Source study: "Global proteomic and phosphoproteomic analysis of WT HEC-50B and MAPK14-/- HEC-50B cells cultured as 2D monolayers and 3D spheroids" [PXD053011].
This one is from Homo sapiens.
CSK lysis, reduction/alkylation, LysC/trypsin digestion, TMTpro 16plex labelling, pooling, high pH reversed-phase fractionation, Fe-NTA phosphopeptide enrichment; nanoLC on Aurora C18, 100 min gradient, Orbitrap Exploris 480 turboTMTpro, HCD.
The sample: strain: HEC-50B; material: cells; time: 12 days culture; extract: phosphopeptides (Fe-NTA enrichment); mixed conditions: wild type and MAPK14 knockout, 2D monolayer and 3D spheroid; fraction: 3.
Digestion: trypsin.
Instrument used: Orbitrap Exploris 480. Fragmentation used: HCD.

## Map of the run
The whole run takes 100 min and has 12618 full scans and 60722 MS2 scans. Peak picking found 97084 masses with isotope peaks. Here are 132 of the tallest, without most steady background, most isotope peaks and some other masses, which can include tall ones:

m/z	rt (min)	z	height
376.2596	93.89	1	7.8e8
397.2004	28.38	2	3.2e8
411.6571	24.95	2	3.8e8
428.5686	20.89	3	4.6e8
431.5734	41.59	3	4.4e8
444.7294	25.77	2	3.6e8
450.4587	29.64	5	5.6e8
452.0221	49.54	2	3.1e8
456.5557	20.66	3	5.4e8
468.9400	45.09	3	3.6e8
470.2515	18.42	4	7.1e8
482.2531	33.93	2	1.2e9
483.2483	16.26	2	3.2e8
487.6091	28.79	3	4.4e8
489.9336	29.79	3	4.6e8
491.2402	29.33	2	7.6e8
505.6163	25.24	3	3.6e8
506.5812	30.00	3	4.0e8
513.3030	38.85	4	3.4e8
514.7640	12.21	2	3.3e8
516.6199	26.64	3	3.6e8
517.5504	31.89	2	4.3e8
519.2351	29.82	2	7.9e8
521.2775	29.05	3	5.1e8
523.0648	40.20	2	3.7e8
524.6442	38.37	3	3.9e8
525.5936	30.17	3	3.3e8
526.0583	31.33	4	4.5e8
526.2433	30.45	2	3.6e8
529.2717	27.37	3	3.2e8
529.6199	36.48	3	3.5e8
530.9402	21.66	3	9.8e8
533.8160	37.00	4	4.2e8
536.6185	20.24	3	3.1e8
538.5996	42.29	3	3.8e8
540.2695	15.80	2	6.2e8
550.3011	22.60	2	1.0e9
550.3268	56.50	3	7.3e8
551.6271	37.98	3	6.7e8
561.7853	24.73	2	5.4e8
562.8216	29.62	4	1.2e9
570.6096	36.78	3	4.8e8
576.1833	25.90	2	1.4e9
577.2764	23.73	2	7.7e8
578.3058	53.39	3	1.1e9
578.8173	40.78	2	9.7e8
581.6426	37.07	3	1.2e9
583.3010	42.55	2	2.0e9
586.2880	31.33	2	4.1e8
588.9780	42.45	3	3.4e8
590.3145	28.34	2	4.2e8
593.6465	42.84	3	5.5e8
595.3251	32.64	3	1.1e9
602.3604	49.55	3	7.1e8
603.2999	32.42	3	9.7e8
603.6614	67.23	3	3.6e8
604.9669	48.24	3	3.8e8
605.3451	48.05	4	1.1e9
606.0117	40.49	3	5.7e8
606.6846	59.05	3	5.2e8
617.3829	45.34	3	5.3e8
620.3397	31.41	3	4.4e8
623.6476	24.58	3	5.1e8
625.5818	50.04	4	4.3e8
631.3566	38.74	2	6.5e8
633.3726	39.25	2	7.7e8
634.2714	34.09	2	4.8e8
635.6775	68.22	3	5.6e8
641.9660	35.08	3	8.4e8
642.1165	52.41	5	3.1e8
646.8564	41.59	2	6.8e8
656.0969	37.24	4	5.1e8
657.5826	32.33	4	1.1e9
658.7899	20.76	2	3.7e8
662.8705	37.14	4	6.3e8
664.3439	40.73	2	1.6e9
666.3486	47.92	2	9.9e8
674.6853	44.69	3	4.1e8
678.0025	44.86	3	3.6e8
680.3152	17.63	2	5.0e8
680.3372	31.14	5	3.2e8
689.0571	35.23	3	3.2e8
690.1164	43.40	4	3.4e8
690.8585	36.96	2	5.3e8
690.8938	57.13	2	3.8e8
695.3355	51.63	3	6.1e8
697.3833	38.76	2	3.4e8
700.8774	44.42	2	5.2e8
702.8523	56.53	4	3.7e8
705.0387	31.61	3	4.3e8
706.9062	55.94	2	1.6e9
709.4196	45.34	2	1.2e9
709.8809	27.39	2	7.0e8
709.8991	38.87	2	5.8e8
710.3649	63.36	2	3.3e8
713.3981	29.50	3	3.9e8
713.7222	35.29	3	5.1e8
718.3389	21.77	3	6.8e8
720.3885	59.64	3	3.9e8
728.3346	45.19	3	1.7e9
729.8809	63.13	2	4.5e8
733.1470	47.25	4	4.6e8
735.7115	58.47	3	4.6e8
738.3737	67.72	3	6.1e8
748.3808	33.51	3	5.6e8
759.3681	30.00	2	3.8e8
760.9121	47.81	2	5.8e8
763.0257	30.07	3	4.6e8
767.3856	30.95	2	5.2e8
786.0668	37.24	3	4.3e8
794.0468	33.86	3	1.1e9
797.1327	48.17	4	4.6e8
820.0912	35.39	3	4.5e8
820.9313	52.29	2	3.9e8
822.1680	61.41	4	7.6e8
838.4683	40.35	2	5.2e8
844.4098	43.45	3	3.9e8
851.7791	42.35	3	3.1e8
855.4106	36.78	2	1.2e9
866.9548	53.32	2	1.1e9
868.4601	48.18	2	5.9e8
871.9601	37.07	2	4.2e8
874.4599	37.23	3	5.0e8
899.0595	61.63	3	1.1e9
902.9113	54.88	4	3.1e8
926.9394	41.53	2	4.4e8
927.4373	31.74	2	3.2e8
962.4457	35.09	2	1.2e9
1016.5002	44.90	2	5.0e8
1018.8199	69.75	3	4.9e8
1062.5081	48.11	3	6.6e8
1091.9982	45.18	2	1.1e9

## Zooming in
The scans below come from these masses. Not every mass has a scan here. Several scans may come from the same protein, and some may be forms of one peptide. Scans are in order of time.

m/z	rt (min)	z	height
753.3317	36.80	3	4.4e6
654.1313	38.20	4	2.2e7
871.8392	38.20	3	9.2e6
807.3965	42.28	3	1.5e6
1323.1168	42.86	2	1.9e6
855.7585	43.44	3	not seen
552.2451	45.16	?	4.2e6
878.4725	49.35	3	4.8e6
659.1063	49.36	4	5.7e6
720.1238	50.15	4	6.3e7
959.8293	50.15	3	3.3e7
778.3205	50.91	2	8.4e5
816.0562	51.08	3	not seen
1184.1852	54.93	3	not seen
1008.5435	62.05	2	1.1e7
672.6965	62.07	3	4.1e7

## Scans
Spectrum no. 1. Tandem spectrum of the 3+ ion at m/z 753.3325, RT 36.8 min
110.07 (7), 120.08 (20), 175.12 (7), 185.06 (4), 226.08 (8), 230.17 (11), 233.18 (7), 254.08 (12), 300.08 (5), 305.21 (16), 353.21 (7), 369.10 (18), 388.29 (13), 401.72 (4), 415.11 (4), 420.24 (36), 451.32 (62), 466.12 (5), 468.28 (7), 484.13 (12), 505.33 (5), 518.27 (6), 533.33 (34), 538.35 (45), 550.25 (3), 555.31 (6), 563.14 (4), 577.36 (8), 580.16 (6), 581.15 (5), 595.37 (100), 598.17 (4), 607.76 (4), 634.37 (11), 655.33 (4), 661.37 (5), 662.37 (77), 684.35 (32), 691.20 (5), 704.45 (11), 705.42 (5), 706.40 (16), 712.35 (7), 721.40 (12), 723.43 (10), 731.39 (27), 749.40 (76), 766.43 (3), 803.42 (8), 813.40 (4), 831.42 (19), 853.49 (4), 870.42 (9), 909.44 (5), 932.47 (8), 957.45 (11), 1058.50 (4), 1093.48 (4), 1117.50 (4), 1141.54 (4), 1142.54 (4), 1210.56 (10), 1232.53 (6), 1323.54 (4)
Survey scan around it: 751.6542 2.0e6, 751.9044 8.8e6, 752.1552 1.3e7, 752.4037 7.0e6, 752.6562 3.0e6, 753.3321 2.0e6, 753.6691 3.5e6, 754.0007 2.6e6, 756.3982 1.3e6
Best candidate: (tmtpro)-YSEFTS(ph)TTSGTGHNQTR
Probability correct: 55%
Other candidates: (tmtpro)-YSEFTST(ph)TSGTGHNQTR 30%
Same sequence; the site is what is uncertain.
Labelled peaks, assuming the first: {"110.07": "imm(H)", "120.08": "imm(F)", "175.12": "y1", "305.21": "tag ion", "468.28": "b1", "518.27": "y4", "555.31": "b2", "655.33": "y5", "684.35": "b3", "712.35": "y6", "803.42": "a4", "813.40": "y7", "831.42": "b4", "870.42": "y8", "932.47": "b5", "957.45": "y9", "1058.50": "y10", "1141.54": "y11-18", "1142.54": "y11-18 M+1"}

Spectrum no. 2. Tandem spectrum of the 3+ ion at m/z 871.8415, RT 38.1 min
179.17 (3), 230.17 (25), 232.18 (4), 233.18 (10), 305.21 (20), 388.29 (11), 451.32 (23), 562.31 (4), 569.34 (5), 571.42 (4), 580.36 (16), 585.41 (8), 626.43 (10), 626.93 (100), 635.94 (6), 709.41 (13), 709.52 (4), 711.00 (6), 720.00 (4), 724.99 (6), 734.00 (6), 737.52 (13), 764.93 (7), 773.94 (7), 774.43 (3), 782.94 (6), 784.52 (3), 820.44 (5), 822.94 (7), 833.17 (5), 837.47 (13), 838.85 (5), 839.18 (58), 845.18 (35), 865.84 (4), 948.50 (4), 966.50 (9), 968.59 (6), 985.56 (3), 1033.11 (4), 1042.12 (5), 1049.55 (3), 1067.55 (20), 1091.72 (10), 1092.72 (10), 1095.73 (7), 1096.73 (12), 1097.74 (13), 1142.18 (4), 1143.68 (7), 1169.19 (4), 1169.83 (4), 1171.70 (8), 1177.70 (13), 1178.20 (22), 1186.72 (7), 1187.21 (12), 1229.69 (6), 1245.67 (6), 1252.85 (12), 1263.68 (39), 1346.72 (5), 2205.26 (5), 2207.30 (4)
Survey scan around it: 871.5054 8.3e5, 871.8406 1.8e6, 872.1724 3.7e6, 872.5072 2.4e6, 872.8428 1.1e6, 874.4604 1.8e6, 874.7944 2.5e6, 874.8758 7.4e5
Best candidate: (tmtpro)-K(tmtpro)K(tmtpro)T(ph)PVTEQEEK(tmtpro)
Probability correct: 99%
Other candidates: n/a
Labelled peaks: {"305.21": "tag ion", "451.32": "y1", "580.36": "y2", "585.41": "b2^2", "626.93": "b3-98^2", "709.41": "y3", "709.52": "a1", "724.99": "b5-98^2", "737.52": "b1", "820.44": "y4-17", "837.47": "y4", "839.18": "p-98^3", "865.84": "p-18^3", "948.50": "y5-18", "966.50": "y5", "968.59": "b9-98^2", "1033.11": "b10-98^2", "1049.55": "y6-18", "1067.55": "y6", "1169.83": "b2", "1245.67": "y8-18", "1252.85": "b3-98", "1263.68": "y8", "1346.72": "y9-98"}

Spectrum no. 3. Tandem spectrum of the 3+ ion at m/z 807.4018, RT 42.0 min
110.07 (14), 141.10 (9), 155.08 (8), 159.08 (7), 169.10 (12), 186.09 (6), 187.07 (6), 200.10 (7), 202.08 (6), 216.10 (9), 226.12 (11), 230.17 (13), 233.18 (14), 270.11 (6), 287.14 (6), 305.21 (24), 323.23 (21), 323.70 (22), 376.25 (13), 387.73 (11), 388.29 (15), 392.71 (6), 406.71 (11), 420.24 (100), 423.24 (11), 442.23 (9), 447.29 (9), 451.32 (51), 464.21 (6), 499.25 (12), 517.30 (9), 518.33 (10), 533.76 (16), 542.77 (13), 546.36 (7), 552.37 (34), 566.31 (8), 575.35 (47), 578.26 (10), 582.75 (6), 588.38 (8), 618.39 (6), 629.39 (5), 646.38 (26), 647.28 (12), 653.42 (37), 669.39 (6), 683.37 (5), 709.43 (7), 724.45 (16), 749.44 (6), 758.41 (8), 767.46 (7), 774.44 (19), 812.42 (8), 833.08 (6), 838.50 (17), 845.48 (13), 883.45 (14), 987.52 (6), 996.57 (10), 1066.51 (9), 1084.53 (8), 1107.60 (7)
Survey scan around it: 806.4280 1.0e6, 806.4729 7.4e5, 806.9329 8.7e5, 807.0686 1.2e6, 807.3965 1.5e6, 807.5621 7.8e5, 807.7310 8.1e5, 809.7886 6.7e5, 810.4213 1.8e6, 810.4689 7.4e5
Best candidate: (tmtpro)-DPPS(ph)EANSIQ(deam)SANATTK(tmtpro)
Probability correct: 50%
Other candidates: (tmtpro)-DPPS(ph)EANSIQSANATTK(tmtpro) via the M+1 peak 40%
A deamidated peptide is hard to tell from a heavier isotope of the unmodified one.
Labelled peaks, assuming the first: {"287.14": "int. NAT", "305.21": "tag ion", "420.24": "b1", "451.32": "y1", "517.30": "b2", "552.37": "y2", "653.42": "y3", "683.37": "b4-98", "724.45": "y4", "812.42": "b5-98", "838.50": "y5", "883.45": "b6-98", "996.57": "y7", "1084.53": "b8-98", "1107.60": "y8-18"}

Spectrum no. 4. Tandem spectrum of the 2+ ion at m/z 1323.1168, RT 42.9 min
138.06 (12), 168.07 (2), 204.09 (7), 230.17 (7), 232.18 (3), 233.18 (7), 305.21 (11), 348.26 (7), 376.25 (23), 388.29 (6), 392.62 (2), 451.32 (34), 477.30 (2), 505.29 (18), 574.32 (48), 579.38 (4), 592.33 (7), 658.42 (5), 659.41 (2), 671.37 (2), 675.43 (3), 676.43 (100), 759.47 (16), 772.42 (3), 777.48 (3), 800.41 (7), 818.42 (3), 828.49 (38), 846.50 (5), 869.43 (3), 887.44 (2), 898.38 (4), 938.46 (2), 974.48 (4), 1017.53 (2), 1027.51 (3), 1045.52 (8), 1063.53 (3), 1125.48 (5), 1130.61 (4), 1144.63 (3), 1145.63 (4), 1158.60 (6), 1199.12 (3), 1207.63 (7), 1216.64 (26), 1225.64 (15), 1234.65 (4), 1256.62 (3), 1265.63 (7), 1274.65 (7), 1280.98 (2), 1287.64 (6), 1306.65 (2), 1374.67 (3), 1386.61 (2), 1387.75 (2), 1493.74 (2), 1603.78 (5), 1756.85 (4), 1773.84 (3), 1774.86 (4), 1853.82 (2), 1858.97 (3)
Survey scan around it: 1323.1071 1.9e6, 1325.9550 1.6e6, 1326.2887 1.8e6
Best candidate: (tmtpro)-AES(ph)PESSAIESTQST(ph)PQK(tmtpro)
Probability correct: 45%
Other candidates: (tmtpro)-AES(ph)PESSAIESTQS(ph)TPQK(tmtpro) 30%; (tmtpro)-AESPES(ph)SAIESTQST(ph)PQK(tmtpro) 10%; (tmtpro)-AESPES(ph)SAIESTQS(ph)TPQK(tmtpro) 10%
Same sequence; the site is what is uncertain.
Labelled peaks, assuming the first: {"305.21": "tag ion", "348.26": "a1", "376.25": "b1", "451.32": "y1", "477.30": "a2", "505.29": "b2", "574.32": "b3-98", "579.38": "y2", "658.42": "y3-18", "659.41": "y3-17", "671.37": "b4-98", "676.43": "y3", "759.47": "y4-98", "800.41": "b5-98", "846.50": "y5-98", "887.44": "b6-98", "898.38": "b5", "974.48": "b7-98", "1045.52": "b8-98", "1125.48": "b8-18", "1158.60": "b9-98", "1287.64": "b10-98", "1374.67": "b11-98", "1603.78": "b13-98"}

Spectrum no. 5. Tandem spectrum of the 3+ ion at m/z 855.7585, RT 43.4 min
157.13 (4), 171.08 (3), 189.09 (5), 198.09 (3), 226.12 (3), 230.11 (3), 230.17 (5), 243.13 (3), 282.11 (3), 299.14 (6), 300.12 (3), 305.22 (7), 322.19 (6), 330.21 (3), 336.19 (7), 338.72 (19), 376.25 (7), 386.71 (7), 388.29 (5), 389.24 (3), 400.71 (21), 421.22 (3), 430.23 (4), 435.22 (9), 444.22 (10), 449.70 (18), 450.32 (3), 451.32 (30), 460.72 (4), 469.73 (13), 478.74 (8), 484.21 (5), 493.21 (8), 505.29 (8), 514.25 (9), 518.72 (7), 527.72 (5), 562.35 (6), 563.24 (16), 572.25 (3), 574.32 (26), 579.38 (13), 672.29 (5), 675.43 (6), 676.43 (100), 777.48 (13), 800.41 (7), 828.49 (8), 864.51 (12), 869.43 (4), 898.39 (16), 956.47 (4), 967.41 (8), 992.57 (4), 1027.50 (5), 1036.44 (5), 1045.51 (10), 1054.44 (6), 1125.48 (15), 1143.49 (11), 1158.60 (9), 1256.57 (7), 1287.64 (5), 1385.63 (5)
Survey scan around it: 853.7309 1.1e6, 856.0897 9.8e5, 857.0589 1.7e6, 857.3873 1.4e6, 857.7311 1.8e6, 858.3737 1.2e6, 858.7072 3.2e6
Best candidate: (tmtpro)-AES(ph)PESSAIESTQSTPQK(tmtpro)
Probability correct: 99%
Other candidates: n/a
Labelled peaks: {"171.08": "int. ST-18", "189.09": "int. ST", "226.12": "int. PQ", "230.11": "int. TQ", "243.13": "int. IE", "305.22": "tag ion", "330.21": "y3-17^2", "338.72": "y3^2", "376.25": "b1", "389.24": "y4^2", "451.32": "y1", "505.29": "b2", "562.35": "y2-17", "574.32": "b3-98", "579.38": "y2", "672.29": "b3", "676.43": "y3", "777.48": "y4", "800.41": "b5-98", "864.51": "y5", "898.39": "b5", "967.41": "b6-18", "992.57": "y6", "1045.51": "b8-98", "1054.44": "b7-18", "1125.48": "b8-18", "1143.49": "b8", "1158.60": "b9-98", "1256.57": "b9", "1287.64": "b10-98", "1385.63": "b10"}

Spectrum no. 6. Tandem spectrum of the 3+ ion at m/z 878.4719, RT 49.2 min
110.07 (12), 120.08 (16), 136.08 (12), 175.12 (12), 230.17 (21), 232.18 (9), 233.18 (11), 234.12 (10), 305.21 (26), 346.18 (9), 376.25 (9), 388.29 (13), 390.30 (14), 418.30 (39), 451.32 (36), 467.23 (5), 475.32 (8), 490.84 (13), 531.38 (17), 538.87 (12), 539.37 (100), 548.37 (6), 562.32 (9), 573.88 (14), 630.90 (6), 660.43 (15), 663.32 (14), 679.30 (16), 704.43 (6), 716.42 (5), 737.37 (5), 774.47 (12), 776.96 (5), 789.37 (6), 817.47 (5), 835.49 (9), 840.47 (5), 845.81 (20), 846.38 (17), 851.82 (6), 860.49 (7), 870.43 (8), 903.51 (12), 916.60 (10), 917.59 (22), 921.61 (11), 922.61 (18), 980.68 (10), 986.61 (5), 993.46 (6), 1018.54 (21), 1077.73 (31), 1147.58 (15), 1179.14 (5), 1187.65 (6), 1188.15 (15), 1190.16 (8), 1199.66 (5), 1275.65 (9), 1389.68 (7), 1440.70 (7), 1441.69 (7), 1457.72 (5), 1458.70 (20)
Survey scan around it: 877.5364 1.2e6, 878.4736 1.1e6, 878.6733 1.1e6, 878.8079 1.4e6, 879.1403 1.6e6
Best candidate: (tmtpro)-ILENEDEQNS(ph)PPK(tmtpro)K(tmtpro)
Probability correct: 99%
Other candidates: n/a
Labelled peaks: {"305.21": "tag ion", "390.30": "a1", "418.30": "b1", "451.32": "y1", "490.84": "y3^2", "531.38": "b2", "539.37": "y4^2", "573.88": "y5-98^2", "630.90": "y6-98^2", "660.43": "b3", "774.47": "b4", "845.81": "p-98^3", "903.51": "b5", "980.68": "y3", "1018.54": "b6", "1077.73": "y4", "1147.58": "b7", "1275.65": "b8", "1389.68": "b9", "1458.70": "b10-98"}

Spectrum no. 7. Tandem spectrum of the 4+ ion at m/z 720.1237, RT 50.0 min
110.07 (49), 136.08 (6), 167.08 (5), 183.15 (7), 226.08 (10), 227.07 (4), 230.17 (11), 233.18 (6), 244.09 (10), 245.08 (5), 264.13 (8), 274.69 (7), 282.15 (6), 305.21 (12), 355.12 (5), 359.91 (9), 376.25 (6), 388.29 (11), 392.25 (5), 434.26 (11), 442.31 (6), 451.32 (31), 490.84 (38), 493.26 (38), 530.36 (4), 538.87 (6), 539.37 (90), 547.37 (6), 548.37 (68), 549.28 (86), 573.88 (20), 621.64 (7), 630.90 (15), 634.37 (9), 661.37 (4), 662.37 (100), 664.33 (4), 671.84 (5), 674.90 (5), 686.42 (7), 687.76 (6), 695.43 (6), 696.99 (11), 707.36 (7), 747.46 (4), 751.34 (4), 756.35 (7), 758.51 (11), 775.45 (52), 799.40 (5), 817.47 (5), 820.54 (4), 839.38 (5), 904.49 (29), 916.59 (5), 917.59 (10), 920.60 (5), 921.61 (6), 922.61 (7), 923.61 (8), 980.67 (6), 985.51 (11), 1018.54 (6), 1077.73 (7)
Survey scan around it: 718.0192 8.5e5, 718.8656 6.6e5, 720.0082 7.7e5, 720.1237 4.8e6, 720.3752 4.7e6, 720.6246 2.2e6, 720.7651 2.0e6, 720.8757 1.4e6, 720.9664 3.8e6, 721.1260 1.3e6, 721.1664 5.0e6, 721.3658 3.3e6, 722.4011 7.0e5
Compared with scan 6, the neutral mass is about 244.07 Da heavier. The peaks in common include that scan's y1, y3, y3^2, y4 and y4^2. Shifted by that mass: that scan's b1 to 662.37 (b3 here), b2 to 775.45 (b4 here), b3 to 904.49 (b5 here), b4 to 1018.54 (b6 here).
Best candidate: (tmtpro)-EDILENEDEQNS(ph)PPK(tmtpro)K(tmtpro)
Probability correct: 99%
Other candidates: n/a
Labelled peaks: {"226.08": "int. EN-18", "227.07": "int. ED-18", "244.09": "int. EN", "245.08": "int. ED", "305.21": "tag ion", "359.91": "y4^3", "434.26": "b1", "442.31": "y2^2", "451.32": "y1", "490.84": "y3^2", "530.36": "int. PK(tmtpro)", "539.37": "y4^2", "549.28": "b2", "573.88": "y5-98^2", "630.90": "y6-98^2", "634.37": "a3", "662.37": "b3", "747.46": "a4", "775.45": "b4", "904.49": "b5", "980.67": "y3", "1018.54": "b6", "1077.73": "y4"}

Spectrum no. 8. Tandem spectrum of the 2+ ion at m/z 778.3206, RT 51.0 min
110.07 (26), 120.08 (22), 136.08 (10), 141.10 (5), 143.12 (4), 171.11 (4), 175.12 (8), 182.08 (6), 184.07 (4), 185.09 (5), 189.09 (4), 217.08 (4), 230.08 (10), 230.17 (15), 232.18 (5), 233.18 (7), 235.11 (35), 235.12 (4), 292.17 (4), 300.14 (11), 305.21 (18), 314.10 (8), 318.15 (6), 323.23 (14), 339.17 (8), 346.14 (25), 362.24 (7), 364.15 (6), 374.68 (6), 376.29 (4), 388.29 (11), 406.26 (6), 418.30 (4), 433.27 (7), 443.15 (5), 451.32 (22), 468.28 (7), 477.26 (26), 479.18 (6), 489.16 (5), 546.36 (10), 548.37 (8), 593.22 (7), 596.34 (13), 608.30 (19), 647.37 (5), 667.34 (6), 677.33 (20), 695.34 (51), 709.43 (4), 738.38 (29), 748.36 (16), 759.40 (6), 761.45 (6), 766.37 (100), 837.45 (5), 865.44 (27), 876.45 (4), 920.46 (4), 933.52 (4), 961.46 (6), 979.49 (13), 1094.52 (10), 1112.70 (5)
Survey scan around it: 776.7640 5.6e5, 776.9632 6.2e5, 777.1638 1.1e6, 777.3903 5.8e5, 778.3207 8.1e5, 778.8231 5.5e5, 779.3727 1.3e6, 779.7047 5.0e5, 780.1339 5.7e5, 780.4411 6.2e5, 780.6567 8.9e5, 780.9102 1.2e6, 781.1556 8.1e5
Best candidate: (tmtpro)-GDMSAVNDES(ph)F
Probability correct: 99%
Other candidates: n/a
Labelled peaks: {"120.08": "imm(F)", "143.12": "int. AV-28", "171.11": "int. AV", "230.08": "int. ND", "235.11": "y2-98", "305.21": "tag ion", "362.24": "b1", "364.15": "y3-98", "477.26": "b2", "479.18": "y4-98", "593.22": "y5-98", "608.30": "b3", "667.34": "a4", "677.33": "b4-18", "695.34": "b4", "738.38": "a5", "748.36": "b5-18", "766.37": "b5", "837.45": "a6", "865.44": "b6", "979.49": "b7", "1094.52": "b8"}

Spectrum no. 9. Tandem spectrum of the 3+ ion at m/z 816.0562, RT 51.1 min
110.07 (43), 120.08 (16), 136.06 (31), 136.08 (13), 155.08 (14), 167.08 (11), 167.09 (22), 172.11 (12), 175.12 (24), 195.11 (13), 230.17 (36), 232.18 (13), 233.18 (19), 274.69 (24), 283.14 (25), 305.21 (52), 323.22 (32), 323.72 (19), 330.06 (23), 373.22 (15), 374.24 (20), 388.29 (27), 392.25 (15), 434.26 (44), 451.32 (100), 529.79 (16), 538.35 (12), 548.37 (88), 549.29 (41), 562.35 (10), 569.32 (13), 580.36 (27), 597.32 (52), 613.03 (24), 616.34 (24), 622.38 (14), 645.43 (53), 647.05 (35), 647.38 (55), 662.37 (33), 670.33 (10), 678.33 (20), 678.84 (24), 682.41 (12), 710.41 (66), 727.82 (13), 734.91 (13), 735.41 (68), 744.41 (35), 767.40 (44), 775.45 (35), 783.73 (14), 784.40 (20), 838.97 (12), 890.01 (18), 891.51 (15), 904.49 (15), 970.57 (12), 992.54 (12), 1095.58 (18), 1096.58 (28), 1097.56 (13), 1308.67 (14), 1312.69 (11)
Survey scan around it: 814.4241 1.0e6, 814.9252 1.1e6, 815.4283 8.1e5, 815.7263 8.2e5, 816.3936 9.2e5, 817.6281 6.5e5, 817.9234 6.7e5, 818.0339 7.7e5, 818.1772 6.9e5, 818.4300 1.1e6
Best candidate: (tmtpro)-EDILENEDEQN(deam)S(ph)PPK(tmtpro)
Probability correct: 40%
Other candidates: (tmtpro)-EDILEN(deam)EDEQNS(ph)PPK(tmtpro) 35%; (tmtpro)-EDILENEDEQ(deam)NS(ph)PPK(tmtpro) 10%
Labelled peaks, assuming the first: {"274.69": "y2^2", "305.21": "tag ion", "434.26": "b1", "451.32": "y1", "548.37": "y2", "549.29": "b2", "645.43": "y3", "662.37": "b3", "775.45": "b4", "904.49": "b5"}

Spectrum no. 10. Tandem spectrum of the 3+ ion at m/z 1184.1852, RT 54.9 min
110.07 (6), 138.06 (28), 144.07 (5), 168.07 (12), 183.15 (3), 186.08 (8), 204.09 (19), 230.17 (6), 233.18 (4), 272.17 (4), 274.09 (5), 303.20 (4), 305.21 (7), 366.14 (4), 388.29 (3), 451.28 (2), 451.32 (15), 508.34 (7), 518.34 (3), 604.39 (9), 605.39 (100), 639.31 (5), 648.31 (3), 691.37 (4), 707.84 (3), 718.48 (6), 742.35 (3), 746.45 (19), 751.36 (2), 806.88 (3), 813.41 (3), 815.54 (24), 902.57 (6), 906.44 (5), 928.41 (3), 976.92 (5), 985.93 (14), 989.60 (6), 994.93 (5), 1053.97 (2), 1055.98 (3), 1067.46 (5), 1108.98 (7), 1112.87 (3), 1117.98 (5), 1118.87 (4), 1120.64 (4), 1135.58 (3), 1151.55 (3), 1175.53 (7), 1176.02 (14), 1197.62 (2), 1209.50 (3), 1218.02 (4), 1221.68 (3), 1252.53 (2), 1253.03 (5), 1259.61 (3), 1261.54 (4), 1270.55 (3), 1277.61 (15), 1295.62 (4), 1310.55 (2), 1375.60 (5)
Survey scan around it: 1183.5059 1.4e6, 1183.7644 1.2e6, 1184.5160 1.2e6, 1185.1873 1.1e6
Best candidate: (tmtpro)-GRLDSS(ph)EMDHSENEDY(ph)TMSSPLPGK(tmtpro)
Probability correct: 60%
Other candidates: (tmtpro)-GRLDS(ph)SEMDHSENEDY(ph)TMSSPLPGK(tmtpro) 10%; (tmtpro)-GRLDSS(ph)EMDHSENEDYT(ph)MSSPLPGK(tmtpro) 10%
Same sequence; the site is what is uncertain.
Labelled peaks, assuming the first: {"110.07": "imm(H)", "303.20": "y3^2", "305.21": "tag ion", "451.32": "y1", "508.34": "y2", "518.34": "b2", "605.39": "y3", "639.31": "b9-98^2", "707.84": "b10-98^2", "718.48": "y4", "746.45": "b4", "751.36": "b11-98^2", "815.54": "y5", "902.57": "y6", "989.60": "y7", "994.93": "b15-98^2", "1120.64": "y8", "1221.68": "y9", "1277.61": "b9-98", "1310.55": "y20-98^2", "1375.60": "b9"}

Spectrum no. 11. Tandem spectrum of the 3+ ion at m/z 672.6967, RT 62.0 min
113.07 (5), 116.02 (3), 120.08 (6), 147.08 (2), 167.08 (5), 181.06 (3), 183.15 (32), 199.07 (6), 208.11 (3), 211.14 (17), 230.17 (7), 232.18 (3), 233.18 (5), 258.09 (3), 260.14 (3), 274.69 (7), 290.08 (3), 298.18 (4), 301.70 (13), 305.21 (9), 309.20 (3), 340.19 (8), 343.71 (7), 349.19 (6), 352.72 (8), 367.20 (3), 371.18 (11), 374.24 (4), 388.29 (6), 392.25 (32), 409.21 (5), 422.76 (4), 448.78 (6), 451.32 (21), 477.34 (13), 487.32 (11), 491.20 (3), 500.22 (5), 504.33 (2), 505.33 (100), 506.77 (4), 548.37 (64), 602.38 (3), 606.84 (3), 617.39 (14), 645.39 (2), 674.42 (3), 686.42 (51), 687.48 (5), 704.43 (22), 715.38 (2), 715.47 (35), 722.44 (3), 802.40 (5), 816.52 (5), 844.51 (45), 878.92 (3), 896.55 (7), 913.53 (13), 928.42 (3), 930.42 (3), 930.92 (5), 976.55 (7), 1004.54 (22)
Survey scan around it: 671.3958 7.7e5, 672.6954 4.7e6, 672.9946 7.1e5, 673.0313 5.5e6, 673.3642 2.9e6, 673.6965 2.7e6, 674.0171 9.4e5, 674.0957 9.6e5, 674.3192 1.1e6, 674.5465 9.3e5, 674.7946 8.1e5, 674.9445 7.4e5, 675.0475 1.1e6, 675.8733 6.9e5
Best candidate: (tmtpro)-SIPLEC(cam)PLSS(ph)PK(tmtpro)
Probability correct: 99%
Other candidates: n/a
Labelled peaks: {"183.15": "int. IP-28", "211.14": "int. IP", "258.09": "int. C(cam)P", "274.69": "y2^2", "290.08": "int. EC(cam)", "298.18": "int. PLS", "305.21": "tag ion", "309.20": "y3-98^2", "340.19": "int. PLE", "349.19": "y3-18^2", "352.72": "y4-98^2", "371.18": "int. C(cam)PL", "392.25": "b1", "451.32": "y1", "477.34": "a2", "487.32": "b2-18", "500.22": "int. PLEC(cam)", "505.33": "b2", "506.77": "y6^2", "548.37": "y2", "602.38": "b3", "617.39": "y3-98", "687.48": "a4", "704.43": "y4-98", "715.38": "y3", "715.47": "b4", "802.40": "y4", "816.52": "a5", "844.51": "b5", "976.55": "a6", "1004.54": "b6"}

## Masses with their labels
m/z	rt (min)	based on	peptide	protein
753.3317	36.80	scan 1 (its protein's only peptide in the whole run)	(tmtpro)-YSEFTS(ph)TTSGTGHNQTR (site uncertain)	ADGRE5 (rests on one peptide)
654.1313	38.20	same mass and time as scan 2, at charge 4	(tmtpro)-K(tmtpro)K(tmtpro)T(ph)PVTEQEEK(tmtpro)	PDS5B
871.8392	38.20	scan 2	(tmtpro)-K(tmtpro)K(tmtpro)T(ph)PVTEQEEK(tmtpro)	PDS5B
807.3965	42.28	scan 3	(tmtpro)-DPPS(ph)EANSIQ(deam)SANATTK(tmtpro) (uncertain)	RYBP
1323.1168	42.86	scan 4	(tmtpro)-AES(ph)PESSAIESTQST(ph)PQK(tmtpro) (site uncertain)	PDS5B
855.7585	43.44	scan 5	(tmtpro)-AES(ph)PESSAIESTQSTPQK(tmtpro)	PDS5B
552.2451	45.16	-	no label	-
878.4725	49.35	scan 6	(tmtpro)-ILENEDEQNS(ph)PPK(tmtpro)K(tmtpro)	PDS5B
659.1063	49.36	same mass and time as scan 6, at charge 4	(tmtpro)-ILENEDEQNS(ph)PPK(tmtpro)K(tmtpro)	PDS5B
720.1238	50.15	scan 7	(tmtpro)-EDILENEDEQNS(ph)PPK(tmtpro)K(tmtpro)	PDS5B
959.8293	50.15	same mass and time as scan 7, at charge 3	(tmtpro)-EDILENEDEQNS(ph)PPK(tmtpro)K(tmtpro)	PDS5B
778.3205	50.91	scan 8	(tmtpro)-GDMSAVNDES(ph)F	RYBP
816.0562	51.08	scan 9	(tmtpro)-EDILENEDEQN(deam)S(ph)PPK(tmtpro) (uncertain)	PDS5B
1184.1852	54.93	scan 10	(tmtpro)-GRLDSS(ph)EMDHSENEDY(ph)TMSSPLPGK(tmtpro) (site uncertain)	PDS5B
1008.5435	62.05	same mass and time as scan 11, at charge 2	(tmtpro)-SIPLEC(cam)PLSS(ph)PK(tmtpro)	AKAP1
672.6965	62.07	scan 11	(tmtpro)-SIPLEC(cam)PLSS(ph)PK(tmtpro)	AKAP1

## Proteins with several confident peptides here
- Scans 2, 4, 5, 6, 7, 9 and 10: 6 peptides of Sister chromatid cohesion protein PDS5 homolog B (PDS5B, Q9NTI5). These scans cover residues 1172-1196, 1218-1228, 1272-1287 and 1356-1373 of its 1447 residues.
- Scans 3 and 8: 2 peptides of RING1 and YY1-binding protein (RYBP, Q8N488). These scans cover residues 120-136 and 218-228 of its 228 residues.